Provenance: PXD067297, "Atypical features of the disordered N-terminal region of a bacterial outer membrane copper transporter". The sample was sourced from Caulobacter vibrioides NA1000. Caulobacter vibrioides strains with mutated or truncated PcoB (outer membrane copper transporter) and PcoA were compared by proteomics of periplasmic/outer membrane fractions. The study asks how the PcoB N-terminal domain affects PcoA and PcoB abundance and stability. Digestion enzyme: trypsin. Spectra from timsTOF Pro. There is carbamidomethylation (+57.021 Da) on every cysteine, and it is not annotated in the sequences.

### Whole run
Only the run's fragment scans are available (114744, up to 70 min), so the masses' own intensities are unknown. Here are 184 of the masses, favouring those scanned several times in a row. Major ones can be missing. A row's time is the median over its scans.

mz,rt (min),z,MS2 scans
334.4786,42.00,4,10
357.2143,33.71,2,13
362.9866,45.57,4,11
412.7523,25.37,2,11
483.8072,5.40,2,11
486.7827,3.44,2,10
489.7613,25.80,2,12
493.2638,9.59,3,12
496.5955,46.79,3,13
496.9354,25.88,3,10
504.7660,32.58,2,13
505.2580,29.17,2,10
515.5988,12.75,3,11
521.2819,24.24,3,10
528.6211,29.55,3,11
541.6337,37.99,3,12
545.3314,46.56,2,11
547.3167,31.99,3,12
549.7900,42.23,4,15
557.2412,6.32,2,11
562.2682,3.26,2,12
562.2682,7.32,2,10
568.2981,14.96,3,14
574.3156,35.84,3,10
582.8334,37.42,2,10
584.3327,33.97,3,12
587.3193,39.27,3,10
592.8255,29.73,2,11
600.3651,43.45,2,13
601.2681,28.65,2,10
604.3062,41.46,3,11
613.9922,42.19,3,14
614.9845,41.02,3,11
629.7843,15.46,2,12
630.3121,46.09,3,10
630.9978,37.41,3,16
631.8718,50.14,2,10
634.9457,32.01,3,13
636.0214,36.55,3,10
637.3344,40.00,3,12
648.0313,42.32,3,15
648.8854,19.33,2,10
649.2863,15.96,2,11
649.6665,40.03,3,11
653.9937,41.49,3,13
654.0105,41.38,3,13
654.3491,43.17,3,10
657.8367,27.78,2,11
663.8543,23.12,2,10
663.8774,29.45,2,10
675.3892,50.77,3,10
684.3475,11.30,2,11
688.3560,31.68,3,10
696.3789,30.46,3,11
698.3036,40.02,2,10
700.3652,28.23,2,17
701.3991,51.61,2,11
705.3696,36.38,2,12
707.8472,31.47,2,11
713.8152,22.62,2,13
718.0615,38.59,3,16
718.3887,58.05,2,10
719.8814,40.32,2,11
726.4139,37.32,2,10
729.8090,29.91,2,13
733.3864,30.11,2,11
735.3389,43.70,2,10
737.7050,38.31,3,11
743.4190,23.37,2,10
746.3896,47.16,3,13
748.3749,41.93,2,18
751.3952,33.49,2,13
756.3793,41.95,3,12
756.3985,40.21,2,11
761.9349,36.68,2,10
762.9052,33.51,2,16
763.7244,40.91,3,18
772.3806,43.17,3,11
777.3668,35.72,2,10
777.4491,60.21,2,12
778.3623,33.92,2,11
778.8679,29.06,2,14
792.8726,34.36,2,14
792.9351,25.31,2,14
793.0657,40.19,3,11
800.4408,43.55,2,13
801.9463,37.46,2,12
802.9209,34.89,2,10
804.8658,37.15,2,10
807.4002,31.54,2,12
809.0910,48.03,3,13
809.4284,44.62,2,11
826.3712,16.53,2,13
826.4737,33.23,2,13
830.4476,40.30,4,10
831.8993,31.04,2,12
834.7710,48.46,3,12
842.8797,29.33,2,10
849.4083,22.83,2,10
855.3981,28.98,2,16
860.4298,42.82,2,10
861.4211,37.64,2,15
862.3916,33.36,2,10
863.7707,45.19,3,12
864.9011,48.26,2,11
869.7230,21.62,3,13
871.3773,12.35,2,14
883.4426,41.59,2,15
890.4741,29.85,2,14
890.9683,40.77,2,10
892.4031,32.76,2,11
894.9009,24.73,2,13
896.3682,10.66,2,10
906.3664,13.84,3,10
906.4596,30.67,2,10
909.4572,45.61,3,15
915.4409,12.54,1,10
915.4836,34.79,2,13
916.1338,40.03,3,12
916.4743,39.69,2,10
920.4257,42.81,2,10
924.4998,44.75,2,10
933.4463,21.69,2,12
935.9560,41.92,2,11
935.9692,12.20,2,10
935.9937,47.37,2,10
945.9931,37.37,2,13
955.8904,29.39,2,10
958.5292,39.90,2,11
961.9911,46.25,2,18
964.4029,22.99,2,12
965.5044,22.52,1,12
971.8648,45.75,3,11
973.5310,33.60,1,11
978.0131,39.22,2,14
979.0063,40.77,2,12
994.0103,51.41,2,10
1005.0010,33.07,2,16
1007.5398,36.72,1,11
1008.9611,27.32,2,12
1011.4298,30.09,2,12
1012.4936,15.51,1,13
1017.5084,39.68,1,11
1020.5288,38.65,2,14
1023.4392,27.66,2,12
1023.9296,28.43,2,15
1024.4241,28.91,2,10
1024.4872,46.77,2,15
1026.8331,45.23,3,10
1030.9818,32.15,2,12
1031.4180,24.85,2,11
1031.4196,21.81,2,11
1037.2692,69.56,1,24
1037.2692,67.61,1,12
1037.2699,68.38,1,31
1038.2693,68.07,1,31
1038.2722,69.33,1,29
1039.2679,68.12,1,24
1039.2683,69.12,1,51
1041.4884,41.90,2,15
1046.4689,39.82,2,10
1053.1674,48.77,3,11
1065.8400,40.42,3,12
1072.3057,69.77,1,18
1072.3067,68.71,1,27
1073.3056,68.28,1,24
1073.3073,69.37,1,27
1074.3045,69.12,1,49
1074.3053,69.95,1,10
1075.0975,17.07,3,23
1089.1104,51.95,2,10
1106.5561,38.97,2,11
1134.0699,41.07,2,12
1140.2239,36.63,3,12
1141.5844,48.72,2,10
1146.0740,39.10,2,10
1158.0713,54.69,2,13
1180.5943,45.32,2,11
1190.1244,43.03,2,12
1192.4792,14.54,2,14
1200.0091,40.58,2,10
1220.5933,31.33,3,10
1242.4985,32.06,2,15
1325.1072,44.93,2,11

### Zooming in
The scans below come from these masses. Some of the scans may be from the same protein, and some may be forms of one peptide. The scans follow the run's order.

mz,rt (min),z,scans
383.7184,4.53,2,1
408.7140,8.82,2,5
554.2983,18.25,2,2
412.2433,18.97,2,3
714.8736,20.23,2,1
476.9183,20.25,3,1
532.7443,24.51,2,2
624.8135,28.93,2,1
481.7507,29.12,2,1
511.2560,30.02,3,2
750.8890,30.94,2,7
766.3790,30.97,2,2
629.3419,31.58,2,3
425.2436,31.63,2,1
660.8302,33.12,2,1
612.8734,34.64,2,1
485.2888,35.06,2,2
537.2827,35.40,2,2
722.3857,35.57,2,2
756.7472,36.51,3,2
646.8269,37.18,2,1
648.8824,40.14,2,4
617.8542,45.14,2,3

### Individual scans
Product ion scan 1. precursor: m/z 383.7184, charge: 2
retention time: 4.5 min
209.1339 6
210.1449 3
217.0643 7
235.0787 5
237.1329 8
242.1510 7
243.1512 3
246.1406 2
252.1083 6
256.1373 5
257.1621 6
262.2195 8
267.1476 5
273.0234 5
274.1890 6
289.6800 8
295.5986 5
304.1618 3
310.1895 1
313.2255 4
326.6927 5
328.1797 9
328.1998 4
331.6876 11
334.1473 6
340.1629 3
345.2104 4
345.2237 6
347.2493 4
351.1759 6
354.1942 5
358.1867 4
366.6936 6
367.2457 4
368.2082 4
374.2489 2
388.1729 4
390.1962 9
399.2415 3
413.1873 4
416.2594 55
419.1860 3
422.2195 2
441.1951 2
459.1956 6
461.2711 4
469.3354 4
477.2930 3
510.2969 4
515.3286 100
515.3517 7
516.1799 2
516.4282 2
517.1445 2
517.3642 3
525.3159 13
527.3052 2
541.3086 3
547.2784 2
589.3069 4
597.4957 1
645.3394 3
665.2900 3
Proposed sequence: NHVAAVR (near certain)
Peak assignments:
515.3286: y5
416.2594: y4
237.1329: internal HV
242.1510: internal VAA
351.1759: b3
257.1621: y2-17
274.1890: y2
345.2237: y3
334.1473: b3-17
252.1083: b2
235.0787: b2-17
326.6927: y6^2
328.1998: y3-17
422.2195: b4

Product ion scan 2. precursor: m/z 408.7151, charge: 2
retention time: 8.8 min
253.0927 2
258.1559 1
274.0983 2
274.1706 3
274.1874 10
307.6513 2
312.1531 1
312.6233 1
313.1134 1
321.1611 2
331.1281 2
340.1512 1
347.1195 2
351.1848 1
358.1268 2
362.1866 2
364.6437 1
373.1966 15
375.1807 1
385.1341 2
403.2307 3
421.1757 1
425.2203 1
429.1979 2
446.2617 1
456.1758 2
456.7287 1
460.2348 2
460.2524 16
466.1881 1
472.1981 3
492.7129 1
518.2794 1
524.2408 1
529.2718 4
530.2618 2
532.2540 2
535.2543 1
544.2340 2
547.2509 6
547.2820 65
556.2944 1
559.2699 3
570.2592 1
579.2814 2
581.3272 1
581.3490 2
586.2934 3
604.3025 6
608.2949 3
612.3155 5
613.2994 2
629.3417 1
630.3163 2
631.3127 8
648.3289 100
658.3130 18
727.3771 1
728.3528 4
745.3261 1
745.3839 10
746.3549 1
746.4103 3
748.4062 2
Proposed sequence: APTSGEVR (near certain)
Peak assignments:
648.3289: y6
547.2820: y5
460.2524: y4
373.1966: y7^2
745.3839: y7
274.1874: y2
631.3127: y6-17
529.2718: y5-18
728.3528: y7-17
403.2307: y3
630.3163: y6-18
530.2618: y5-17
727.3771: y7-18

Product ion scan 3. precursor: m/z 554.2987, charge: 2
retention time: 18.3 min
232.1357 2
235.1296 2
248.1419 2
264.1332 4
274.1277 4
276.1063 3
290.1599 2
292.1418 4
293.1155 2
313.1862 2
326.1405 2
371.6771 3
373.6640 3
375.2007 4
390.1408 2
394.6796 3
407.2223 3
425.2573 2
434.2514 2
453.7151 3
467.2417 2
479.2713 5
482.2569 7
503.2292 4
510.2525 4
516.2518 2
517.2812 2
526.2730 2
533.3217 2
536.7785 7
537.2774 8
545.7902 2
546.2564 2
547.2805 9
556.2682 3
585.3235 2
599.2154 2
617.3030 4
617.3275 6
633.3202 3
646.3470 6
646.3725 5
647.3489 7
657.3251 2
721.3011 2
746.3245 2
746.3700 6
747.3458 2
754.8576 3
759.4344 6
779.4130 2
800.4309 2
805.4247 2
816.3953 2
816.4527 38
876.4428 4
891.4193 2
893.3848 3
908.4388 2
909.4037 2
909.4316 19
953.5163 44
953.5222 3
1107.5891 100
Proposed sequence: GPHGLVSVEGR (near certain)
Peak assignments:
1107.5891: precursor
953.5163: y9
816.4527: y8
547.2805: y5
646.3470: y6
759.4344: y7
274.1277: b3-18
292.1418: b3
876.4428: b9
517.2812: y10-17^2
467.2417: b10^2
545.7902: precursor-17^2

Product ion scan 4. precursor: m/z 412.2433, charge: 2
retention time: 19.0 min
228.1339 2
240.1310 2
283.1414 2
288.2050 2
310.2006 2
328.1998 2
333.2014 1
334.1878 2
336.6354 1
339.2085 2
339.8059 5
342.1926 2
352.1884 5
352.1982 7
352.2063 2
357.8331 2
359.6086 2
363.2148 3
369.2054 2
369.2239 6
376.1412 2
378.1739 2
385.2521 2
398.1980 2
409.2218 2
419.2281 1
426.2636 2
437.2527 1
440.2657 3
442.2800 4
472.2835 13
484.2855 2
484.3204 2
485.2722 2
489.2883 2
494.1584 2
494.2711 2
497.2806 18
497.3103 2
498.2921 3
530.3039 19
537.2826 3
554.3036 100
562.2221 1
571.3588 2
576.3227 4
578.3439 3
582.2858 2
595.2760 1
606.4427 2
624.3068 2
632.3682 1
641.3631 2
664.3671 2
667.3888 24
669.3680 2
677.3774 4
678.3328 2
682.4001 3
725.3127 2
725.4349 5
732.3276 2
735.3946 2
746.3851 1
Proposed sequence: GVLGGAPPR (near certain)
Peak assignments:
554.3036: y6
667.3888: y7
497.2806: y5
352.1982: y3-17
369.2239: y3
440.2657: y4
537.2826: y6-17
228.1339: internal LGG
283.1414: internal GGAP
437.2527: b6-18

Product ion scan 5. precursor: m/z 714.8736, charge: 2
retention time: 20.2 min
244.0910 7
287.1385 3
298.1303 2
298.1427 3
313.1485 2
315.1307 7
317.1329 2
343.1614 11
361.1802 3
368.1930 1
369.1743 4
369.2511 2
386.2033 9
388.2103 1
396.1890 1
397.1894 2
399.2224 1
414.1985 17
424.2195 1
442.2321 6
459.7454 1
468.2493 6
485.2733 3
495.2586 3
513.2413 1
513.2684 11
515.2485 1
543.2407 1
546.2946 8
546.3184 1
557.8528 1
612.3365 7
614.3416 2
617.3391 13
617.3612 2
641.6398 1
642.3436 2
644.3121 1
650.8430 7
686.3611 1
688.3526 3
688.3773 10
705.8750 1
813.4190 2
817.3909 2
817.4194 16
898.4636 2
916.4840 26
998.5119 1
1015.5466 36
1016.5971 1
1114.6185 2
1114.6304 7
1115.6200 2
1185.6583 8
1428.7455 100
Proposed sequence: GADAVVVEAAGKGER (near certain)
Peak assignments:
1428.7455: precursor
1015.5466: y10
916.4840: y9
414.1985: b5
817.4194: y8
617.3391: y6
513.2684: b6
688.3773: y7
386.2033: a5
546.2946: y5
1185.6583: y12
612.3365: b7
244.0910: b3
650.8430: y13^2
315.1307: b4
287.1385: y2-17
485.2733: a6
361.1802: y3
495.2586: b6-18
1115.6200: y11 13C
369.2511: internal AVVV
1114.6185: y11
642.3436: y13-17^2
898.4636: y9-18
396.1890: b5-18
705.8750: precursor-18^2
399.2224: internal VVEA
998.5119: y10-17
686.3611: y14^2

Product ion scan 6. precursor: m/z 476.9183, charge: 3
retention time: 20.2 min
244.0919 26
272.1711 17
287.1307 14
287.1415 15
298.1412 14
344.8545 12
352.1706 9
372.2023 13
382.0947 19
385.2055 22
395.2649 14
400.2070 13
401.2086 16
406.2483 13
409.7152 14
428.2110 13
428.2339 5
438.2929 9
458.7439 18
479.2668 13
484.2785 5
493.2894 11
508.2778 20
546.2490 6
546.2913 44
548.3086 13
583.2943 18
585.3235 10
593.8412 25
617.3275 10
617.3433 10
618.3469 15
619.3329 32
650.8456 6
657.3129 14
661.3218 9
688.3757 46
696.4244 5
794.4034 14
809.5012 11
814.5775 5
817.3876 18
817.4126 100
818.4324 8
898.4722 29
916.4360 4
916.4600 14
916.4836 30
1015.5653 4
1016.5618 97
The same neutral mass as scan 5, in a different charge state and at about the same time. Shared peaks include that scan's b3, y5, y6, y7, y8, y9, y10 and y13^2.
Proposed sequence: GADAVVVEAAGKGER (near certain)
Peak assignments:
817.4126: y8
688.3757: y7
546.2913: y5
916.4836: y9
898.4722: y9-18
244.0919: b3
385.2055: internal DAVV
508.2778: y10^2
458.7439: y9^2
794.4034: b9-18
287.1307: y2-17
400.2070: y8-18^2
617.3433: y6
650.8456: y13^2
1015.5653: y10

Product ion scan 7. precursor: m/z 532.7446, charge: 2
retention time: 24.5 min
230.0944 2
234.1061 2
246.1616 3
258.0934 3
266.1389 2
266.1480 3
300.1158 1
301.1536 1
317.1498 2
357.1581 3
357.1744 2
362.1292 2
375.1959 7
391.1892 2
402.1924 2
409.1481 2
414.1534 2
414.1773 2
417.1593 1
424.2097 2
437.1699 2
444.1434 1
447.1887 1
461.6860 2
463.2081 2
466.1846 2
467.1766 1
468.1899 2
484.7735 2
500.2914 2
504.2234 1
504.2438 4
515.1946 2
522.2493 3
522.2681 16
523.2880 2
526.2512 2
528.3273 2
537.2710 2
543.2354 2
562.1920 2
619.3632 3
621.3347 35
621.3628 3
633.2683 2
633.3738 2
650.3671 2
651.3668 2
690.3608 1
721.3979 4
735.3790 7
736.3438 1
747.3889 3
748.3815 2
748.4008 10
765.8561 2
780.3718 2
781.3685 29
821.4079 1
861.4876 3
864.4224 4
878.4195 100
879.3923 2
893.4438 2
Proposed sequence: GEPCVFEAR (near certain)
Peak assignments:
878.4195: y7
621.3347: y5
781.3685: y6
522.2681: y4
375.1959: y3
504.2438: y8^2
258.0934: internal PC
357.1581: internal PCV
230.0944: internal PC-28
633.2683: internal PCVFE
391.1892: y6^2

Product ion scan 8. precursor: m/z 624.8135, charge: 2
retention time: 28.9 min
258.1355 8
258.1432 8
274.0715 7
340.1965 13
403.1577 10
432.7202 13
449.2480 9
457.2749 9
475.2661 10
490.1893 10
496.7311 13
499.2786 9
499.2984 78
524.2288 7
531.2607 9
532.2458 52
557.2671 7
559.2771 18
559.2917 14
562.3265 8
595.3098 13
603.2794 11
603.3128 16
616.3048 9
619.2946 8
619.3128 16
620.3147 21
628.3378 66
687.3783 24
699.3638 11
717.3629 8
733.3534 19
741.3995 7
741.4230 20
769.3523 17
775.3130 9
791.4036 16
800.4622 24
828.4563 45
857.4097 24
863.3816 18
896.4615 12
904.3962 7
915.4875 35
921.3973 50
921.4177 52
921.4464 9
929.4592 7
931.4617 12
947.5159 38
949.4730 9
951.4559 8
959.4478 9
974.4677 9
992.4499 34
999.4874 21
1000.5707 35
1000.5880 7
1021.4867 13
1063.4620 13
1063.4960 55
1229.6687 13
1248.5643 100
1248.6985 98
Proposed sequence: ADFSSIEPVQR (near certain)
Peak assignments:
499.2984: y4
628.3378: y5
828.4563: y7
915.4875: y8
741.4230: y6
603.2794: b6-18
490.1893: b5-18
403.1577: b4-18
616.3048: precursor-17^2
Apparently also in the isolation window: SVAAGMNPM(ox)DLK (2+), giving b3 258.1432, y5 619.3128, y6 733.3534, y8 921.4177, y9 992.4499, y10 1063.4960

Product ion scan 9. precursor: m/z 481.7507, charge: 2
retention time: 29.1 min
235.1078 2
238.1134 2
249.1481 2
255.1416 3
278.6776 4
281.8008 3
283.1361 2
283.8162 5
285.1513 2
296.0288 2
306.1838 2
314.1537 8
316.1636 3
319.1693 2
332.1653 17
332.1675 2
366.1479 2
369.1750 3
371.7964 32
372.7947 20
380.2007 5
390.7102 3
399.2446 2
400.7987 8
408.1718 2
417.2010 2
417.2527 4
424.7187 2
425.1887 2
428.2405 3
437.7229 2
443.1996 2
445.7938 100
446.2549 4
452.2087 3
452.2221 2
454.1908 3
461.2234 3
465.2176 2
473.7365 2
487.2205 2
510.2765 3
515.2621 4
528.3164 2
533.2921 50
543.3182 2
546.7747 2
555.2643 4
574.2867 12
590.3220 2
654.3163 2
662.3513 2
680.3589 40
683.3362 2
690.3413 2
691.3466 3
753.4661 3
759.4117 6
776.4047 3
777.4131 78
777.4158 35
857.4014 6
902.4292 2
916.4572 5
Proposed sequence: ANPFSLEGK (very likely)
Peak assignments:
777.4131: y7
533.2921: y5
680.3589: y6
574.2867: internal PFSLE
759.4117: y7-18
380.2007: y7-18^2
446.2549: y4
255.1416: a3
437.7229: y8-17^2
283.1361: b3
332.1675: y6-17^2
662.3513: y6-18

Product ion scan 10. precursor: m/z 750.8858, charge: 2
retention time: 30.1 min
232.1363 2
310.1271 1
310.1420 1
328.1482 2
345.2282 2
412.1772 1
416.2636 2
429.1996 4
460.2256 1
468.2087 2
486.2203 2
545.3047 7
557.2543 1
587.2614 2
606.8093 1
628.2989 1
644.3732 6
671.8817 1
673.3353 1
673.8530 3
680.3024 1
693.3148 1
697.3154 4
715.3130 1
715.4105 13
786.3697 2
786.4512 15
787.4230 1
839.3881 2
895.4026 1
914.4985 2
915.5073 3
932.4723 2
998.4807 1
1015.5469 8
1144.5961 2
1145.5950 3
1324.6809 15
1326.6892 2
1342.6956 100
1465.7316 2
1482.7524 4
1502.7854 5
Proposed sequence: SAPTETQAAVEALGR (near certain)
Peak assignments:
1342.6956: y13
1324.6809: y13-18
786.4512: y8
715.4105: y7
1015.5469: y10
545.3047: y5
644.3732: y6
697.3154: b7-18
429.1996: internal PTET
1145.5950: y11 13C
786.3697: b8
328.1482: internal PTE
468.2087: b5-18
345.2282: y3
1144.5961: y11
587.2614: b6
486.2203: b5
914.4985: y9
232.1363: y2
416.2636: y4
839.3881: b9-18
628.2989: internal PTETQA
715.3130: b7
310.1420: internal PTE-18
557.2543: internal PTETQ

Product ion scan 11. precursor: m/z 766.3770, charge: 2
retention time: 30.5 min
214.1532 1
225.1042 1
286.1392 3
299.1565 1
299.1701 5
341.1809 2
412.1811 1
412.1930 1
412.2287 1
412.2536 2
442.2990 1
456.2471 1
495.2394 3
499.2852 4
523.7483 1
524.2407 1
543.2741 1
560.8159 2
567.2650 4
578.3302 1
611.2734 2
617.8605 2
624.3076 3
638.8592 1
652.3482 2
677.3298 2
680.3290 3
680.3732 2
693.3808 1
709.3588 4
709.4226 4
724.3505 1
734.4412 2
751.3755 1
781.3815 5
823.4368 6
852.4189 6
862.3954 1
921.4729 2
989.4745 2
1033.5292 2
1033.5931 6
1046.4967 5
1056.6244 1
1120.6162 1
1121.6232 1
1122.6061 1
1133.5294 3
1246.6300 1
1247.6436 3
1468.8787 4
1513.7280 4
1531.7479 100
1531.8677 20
Proposed sequence: DGLLSGHAGLGYSER (near certain)
Peak assignments:
1531.7479: precursor
852.4189: y8
781.3815: y7
1046.4967: y10
567.2650: y11^2
495.2394: y9^2
1133.5294: y11
286.1392: b3
680.3290: b7
611.2734: y5
989.4745: y9
921.4729: b10
543.2741: b6
523.7483: y10^2
1246.6300: y12
724.3505: y6
751.3755: b8
Apparently also in the isolation window: AVQISPLPHM(ox)PVVK (2+), giving b3 299.1701, b4 412.2536, y4 442.2990, b5 499.2852, b7 709.4226, y10 1120.6162

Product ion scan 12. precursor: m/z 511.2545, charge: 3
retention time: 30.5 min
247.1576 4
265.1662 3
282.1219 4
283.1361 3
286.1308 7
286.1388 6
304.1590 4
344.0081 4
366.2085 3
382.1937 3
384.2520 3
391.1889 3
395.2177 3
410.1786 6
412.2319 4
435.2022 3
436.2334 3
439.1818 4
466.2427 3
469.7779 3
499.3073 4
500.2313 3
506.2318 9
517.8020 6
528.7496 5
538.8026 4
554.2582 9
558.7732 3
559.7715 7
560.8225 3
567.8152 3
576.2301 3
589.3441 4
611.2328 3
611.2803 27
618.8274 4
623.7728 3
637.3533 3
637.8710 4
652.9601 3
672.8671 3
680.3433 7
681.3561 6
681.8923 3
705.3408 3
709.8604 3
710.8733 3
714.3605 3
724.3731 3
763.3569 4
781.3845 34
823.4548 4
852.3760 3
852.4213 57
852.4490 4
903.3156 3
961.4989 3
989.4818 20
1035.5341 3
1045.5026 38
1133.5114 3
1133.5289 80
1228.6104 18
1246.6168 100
Same neutral mass as scan 11, at another charge and at about the same time. Shared peaks include that scan's b3, b7, y5, y7, y8, y9, y11 and y12.
Proposed sequence: DGLLSGHAGLGYSER (near certain)
Peak assignments:
1246.6168: y12
1133.5289: y11
852.4213: y8
781.3845: y7
611.2803: y5
989.4818: y9
1228.6104: b13
554.2582: y4
680.3433: b7
286.1388: b3
282.1219: internal SGH
304.1590: y2
382.1937: y7-18^2
724.3731: y6
391.1889: y3

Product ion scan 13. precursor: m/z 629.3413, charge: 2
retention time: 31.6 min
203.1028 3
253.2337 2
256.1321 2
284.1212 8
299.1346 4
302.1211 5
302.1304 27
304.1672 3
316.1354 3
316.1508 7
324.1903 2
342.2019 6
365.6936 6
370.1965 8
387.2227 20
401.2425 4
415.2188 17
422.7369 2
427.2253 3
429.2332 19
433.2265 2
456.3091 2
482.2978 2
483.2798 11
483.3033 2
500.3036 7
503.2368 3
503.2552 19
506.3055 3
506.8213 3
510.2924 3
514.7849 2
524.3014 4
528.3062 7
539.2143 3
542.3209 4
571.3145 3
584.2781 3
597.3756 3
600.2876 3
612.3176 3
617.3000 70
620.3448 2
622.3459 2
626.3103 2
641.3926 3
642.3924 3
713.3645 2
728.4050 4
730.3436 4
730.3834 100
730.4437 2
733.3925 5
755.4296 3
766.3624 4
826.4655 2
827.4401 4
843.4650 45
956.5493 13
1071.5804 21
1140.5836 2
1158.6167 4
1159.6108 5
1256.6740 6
Proposed sequence: VSDLLLNAQER (near certain)
Peak assignments:
730.3834: y6
617.3000: y5
843.4650: y7
302.1304: b3
1071.5804: y9
387.2227: a4
429.2332: internal SDLL
503.2552: y4
415.2188: b4
956.5493: y8
284.1212: b3-18
528.3062: b5
316.1508: internal SDL
342.2019: internal DLL
365.6936: y6^2
1159.6108: y10 13C
1158.6167: y10
510.2924: b5-18
304.1672: y2
755.4296: b7
641.3926: b6
620.3448: precursor-18^2
713.3645: y6-17
1140.5836: y10-18
826.4655: b8

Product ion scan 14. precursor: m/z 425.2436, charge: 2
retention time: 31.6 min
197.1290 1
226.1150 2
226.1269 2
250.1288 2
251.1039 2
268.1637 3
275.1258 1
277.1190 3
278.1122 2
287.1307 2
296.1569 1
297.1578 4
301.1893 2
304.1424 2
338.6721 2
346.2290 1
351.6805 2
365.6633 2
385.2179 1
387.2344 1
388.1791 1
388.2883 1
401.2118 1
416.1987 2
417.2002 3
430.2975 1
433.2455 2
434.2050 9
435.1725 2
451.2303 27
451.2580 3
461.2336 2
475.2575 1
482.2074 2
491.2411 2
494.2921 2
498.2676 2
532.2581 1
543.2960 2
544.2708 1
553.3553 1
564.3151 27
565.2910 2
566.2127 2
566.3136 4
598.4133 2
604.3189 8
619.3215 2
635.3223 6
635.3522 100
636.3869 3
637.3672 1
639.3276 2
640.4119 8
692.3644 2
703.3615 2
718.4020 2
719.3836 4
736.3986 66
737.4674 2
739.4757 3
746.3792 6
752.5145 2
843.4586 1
Proposed sequence: LTALFER (near certain)
Peak assignments:
635.3522: y5
736.3986: y6
451.2303: y3
564.3151: y4
434.2050: y3-17
719.3836: y6-17
277.1190: internal FE
268.1637: b3-18
718.4020: y6-18
287.1307: y2-17
433.2455: internal TALF
197.1290: b2-18

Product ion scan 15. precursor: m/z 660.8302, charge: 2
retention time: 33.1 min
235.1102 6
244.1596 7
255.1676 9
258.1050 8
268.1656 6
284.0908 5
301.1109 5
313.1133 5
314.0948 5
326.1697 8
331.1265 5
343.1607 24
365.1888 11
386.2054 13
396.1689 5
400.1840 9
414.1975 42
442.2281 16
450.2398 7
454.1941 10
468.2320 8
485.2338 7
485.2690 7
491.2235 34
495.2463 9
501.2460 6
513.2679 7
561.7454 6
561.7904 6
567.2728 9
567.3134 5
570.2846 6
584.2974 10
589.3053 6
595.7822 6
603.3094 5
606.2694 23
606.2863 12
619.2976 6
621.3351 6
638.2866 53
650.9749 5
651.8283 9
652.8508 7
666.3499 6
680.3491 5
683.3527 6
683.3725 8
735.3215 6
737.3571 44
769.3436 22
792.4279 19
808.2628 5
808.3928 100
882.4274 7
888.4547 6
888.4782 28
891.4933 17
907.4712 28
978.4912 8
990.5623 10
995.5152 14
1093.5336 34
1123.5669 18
Proposed sequence: LNDAVAVFGSDGR (near certain)
Peak assignments:
808.3928: y8
638.2866: y6
737.3571: y7
414.1975: b4
491.2235: y5
1093.5336: y11
907.4712: y9
343.1607: b3
386.2054: a4
584.2974: b6
651.8283: precursor-18^2
567.2728: b6-17
400.1840: internal NDAV
495.2463: b5-18
978.4912: y10
683.3725: b7
485.2690: a5
513.2679: b5
595.7822: y12-17^2
666.3499: b7-17
Apparently also in the isolation window: NDTVVLSSGMIGK (2+), giving b3 331.1265, y8 792.4279, y9 891.4933, y10 990.5623

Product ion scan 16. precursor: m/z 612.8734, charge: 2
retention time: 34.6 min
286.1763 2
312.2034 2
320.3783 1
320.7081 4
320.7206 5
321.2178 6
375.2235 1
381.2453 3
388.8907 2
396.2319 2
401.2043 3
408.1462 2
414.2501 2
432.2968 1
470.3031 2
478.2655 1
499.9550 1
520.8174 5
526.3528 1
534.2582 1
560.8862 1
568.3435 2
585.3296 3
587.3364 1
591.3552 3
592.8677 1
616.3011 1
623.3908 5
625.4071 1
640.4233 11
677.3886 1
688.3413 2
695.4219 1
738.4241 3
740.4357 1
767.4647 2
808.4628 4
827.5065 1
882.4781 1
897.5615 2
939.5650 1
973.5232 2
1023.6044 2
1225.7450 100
Proposed sequence: ALTLADPIRVR (very likely)
Peak assignments:
640.4233: y5
320.7206: y5^2
623.3908: y5-17
520.8174: y9^2
808.4628: y7-18
381.2453: b4-18
738.4241: y6-17
401.2043: internal TLAD
585.3296: b6
568.3435: y10-18^2
312.2034: y5-17^2
286.1763: b3
1023.6044: y9-17
470.3031: b5
526.3528: y4-17
939.5650: y8

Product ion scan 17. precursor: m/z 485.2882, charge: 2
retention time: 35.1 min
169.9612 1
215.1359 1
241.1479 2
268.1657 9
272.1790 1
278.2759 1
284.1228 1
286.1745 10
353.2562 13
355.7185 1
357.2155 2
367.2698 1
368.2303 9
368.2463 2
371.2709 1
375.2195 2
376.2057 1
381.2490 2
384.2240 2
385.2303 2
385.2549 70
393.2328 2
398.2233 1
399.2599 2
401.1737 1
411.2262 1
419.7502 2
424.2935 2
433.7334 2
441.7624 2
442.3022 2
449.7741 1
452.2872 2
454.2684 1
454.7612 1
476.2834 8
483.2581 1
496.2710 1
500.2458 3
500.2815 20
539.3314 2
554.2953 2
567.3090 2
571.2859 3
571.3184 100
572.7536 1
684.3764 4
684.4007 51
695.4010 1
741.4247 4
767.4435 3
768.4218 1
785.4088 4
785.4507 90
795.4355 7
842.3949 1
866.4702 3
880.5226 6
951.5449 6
Against scan 16, this peptide measures about 255.17 Da lighter. Recurring here: scan 16's b3. Moved by the same mass, divided by the ion's charge: scan 16's y5 to 385.2549 (y3 here), y8 to 684.4007 (y6 here), y9^2 to 393.2328 (y7^2 here).
Proposed sequence: ALTLADPIR (near certain)
Peak assignments:
571.3184: y5
785.4507: y7
385.2549: y3
684.4007: y6
500.2815: y4
286.1745: b3
368.2303: y3-17
268.1657: b3-18
476.2834: precursor-18^2
880.5226: y8-18
767.4435: y7-18
567.3090: b6-18
384.2240: y7-18^2
452.2872: b5-18
399.2599: b4
381.2490: b4-18
393.2328: y7^2
554.2953: y5-17
284.1228: internal ADP
768.4218: y7-17
483.2581: y4-17
449.7741: y8^2

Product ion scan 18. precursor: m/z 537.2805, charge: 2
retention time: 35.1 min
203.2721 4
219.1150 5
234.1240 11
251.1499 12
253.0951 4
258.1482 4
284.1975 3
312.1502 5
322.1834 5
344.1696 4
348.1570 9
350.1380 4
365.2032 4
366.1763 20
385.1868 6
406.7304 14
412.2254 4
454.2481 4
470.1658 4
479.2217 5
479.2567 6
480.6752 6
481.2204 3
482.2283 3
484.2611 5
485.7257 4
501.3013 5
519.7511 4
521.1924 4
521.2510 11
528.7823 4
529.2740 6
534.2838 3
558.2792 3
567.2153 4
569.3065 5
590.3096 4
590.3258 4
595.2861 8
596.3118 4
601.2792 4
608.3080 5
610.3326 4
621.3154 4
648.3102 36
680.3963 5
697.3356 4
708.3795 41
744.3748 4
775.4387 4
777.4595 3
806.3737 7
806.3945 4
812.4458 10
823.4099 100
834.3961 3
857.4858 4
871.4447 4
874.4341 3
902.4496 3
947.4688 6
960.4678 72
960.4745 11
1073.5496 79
Proposed sequence: LHDLSFWR (near certain)
Peak assignments:
823.4099: y6
1073.5496: precursor
960.4678: y7
708.3795: y5
366.1763: b3
251.1499: b2
806.3737: y6-17
479.2567: b4
344.1696: y2-17
253.0951: internal HD

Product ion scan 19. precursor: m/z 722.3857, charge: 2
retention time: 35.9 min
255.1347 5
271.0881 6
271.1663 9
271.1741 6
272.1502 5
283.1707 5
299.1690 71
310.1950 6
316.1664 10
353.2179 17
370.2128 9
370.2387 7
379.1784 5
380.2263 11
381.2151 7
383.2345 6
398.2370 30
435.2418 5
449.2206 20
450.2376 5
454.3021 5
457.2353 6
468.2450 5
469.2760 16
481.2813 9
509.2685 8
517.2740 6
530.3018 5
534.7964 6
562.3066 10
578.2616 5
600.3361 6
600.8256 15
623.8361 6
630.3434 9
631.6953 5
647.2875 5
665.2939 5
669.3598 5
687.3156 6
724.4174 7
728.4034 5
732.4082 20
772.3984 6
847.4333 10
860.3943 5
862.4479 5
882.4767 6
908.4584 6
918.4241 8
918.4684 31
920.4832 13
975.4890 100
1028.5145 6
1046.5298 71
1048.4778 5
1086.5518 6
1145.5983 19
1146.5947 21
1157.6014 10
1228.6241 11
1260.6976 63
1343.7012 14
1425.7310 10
Proposed sequence: ANLVAGGEGLIACAK (near certain)
Peak assignments:
975.4890: y10
299.1690: b3
1046.5298: y11
918.4684: y9
398.2370: b4
1146.5947: y12 13C
732.4082: y7
449.2206: y4
1145.5983: y12
469.2760: b5
380.2263: b4-18
562.3066: y5
509.2685: b6-17
381.2151: b4-17
882.4767: b10
1028.5145: y11-18
271.1741: a3

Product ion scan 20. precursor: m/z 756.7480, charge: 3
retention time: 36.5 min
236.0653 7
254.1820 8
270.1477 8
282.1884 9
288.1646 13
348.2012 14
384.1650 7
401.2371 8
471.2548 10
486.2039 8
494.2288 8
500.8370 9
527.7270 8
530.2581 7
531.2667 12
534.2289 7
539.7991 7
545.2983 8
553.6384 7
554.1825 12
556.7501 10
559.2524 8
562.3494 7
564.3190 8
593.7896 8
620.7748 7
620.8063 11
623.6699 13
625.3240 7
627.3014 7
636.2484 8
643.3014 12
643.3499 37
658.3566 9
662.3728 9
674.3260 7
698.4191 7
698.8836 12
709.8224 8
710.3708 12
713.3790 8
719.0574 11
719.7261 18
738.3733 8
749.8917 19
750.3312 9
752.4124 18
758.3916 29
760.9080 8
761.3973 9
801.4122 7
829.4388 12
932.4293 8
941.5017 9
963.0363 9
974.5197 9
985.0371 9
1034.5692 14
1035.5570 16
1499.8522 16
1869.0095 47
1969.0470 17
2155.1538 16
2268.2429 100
Proposed sequence: ISVTPLHIDLTHNETVHTLK (very likely)
Peak assignments:
2268.2429: precursor
1969.0470: y17
2155.1538: y19
1034.5692: y18^2
531.2667: y9-17^2
829.4388: y14^2
719.0574: y19^3
471.2548: y8^2
941.5017: y8
985.0371: y17^2
401.2371: b4
760.9080: y13^2
698.4191: y6

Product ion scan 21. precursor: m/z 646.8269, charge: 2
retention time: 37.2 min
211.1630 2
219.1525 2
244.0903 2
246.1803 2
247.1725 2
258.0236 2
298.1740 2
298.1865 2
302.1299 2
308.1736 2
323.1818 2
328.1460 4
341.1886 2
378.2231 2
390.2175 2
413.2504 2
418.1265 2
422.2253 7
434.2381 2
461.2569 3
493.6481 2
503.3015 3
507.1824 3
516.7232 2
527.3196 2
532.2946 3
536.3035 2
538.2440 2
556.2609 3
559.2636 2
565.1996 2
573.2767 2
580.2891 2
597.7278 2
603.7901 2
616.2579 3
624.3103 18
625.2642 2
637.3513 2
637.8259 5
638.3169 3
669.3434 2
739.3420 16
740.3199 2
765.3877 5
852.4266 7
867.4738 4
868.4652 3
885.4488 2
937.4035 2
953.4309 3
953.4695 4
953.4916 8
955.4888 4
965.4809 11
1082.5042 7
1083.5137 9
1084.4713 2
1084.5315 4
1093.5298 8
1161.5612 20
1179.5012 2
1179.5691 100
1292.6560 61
Proposed sequence: LPETIDYAGWK (near certain)
Peak assignments:
1179.5691: y10
1292.6560: precursor
1161.5612: y10-18
624.3103: y5
739.3420: y6
852.4266: y7
1082.5042: y9
637.8259: precursor-18^2
953.4695: y8
461.2569: y4
638.3169: precursor-17^2
556.2609: internal PETID
669.3434: b6
390.2175: y3
536.3035: b5-18
885.4488: b8-18

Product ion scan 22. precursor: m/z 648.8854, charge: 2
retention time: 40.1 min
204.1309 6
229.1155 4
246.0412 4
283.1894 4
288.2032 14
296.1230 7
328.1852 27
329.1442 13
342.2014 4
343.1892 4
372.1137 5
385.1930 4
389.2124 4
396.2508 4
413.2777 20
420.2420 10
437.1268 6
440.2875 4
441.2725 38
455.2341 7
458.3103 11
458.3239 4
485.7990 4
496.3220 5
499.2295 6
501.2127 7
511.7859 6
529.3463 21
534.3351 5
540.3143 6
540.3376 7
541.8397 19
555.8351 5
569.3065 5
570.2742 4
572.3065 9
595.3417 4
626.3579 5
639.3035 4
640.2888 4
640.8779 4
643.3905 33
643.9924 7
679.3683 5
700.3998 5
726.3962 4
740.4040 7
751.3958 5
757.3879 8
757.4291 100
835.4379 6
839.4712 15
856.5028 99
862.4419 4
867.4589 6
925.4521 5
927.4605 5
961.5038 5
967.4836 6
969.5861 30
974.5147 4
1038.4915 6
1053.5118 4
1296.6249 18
Proposed sequence: VDILVNNAGIIR (near certain)
Peak assignments:
757.4291: y7
856.5028: y8
441.2725: b4
643.3905: y6
969.5861: y9
328.1852: b3
529.3463: y5
413.2777: a4
541.8397: y10^2
839.4712: b8
288.2032: y2
458.3103: y4
420.2420: y8-17^2
740.4040: y7-17
540.3376: b5
751.3958: b7-17
626.3579: y6-17
342.2014: internal DIL
440.2875: internal ILVN

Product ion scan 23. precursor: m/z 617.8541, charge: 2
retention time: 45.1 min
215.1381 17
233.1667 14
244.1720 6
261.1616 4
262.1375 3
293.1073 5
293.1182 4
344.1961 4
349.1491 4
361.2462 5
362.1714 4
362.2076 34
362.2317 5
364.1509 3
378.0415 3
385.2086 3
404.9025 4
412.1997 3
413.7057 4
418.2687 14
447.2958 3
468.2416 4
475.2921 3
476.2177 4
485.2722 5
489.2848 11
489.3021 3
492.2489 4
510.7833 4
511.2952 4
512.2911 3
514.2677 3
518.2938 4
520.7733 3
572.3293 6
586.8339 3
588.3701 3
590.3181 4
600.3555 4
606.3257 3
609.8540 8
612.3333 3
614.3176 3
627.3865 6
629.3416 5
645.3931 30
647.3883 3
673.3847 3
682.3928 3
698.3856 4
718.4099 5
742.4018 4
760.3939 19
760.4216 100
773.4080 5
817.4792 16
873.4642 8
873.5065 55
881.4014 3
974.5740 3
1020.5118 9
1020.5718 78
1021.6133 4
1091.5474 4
Proposed sequence: TLFIDGVAGLTK (near certain)
Peak assignments:
760.4216: y8
1020.5718: y10
873.5065: y9
362.2076: b3
645.3931: y7
215.1381: b2
418.2687: y4
233.1667: internal LF-28
627.3865: y7-18
361.2462: y3
344.1961: b3-18
261.1616: internal LF
742.4018: y8-18
510.7833: y10^2
590.3181: b5
475.2921: b4
588.3701: y6
489.3021: y5
447.2958: a4
385.2086: internal IDGV

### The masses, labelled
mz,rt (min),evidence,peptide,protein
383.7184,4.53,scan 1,NHVAAVR,divL
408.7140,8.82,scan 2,APTSGEVR,divL
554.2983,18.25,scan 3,GPHGLVSVEGR,divL
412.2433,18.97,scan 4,GVLGGAPPR,surE
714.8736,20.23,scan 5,GADAVVVEAAGKGER,divL
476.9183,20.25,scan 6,GADAVVVEAAGKGER,divL
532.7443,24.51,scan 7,GEPCVFEAR,divL
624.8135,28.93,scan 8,ADFSSIEPVQR,2-dehydro-3-deoxy-D-gluconate 5-dehydrogenase (A0A0H3C8A2)
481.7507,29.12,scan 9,ANPFSLEGK,2-dehydro-3-deoxy-D-gluconate 5-dehydrogenase (A0A0H3C8A2)
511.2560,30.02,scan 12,DGLLSGHAGLGYSER,iolR
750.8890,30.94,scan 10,SAPTETQAAVEALGR,2-dehydro-3-deoxy-D-gluconate 5-dehydrogenase (A0A0H3C8A2)
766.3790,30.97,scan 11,DGLLSGHAGLGYSER,iolR
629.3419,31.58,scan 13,VSDLLLNAQER,divL
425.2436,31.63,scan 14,LTALFER,divL
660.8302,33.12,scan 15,LNDAVAVFGSDGR,divL
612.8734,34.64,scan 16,ALTLADPIRVR,surE
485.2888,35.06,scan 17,ALTLADPIR,surE
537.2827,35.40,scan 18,LHDLSFWR,divL
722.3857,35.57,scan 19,ANLVAGGEGLIACAK,divL
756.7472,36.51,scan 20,ISVTPLHIDLTHNETVHTLK,surE
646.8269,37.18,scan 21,LPETIDYAGWK,divL
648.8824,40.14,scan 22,VDILVNNAGIIR,2-dehydro-3-deoxy-D-gluconate 5-dehydrogenase (A0A0H3C8A2)
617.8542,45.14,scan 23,TLFIDGVAGLTK,iolR

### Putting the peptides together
- Scans 1, 2, 3, 5, 6, 7, 13, 14, 15, 18, 19 and 21: 11 peptides of Sensor protein DivL (divL, Q9RQQ9). These scans cover residues 71-85, 111-137, 212-226, 335-345, 414-426, 462-469, 484-491, 578-584 and 617-627 of its 769 residues.
- Scans 4, 16, 17 and 20: 4 peptides of 5'-nucleotidase SurE (surE, B8GX52). These scans cover residues 45-55 and 231-259 of its 263 residues.
- Scans 8, 9, 10 and 22: 4 peptides of 2-dehydro-3-deoxy-D-gluconate 5-dehydrogenase (CCNA_01559, A0A0H3C8A2). These scans cover residues 2-10, 42-56, 63-73 and 85-96 of its 255 residues.
- Scans 11, 12 and 23: 2 peptides of Transcriptional regulator IolR (iolR, A0A0H3C954). These scans cover residues 86-100 and 181-192 of its 291 residues.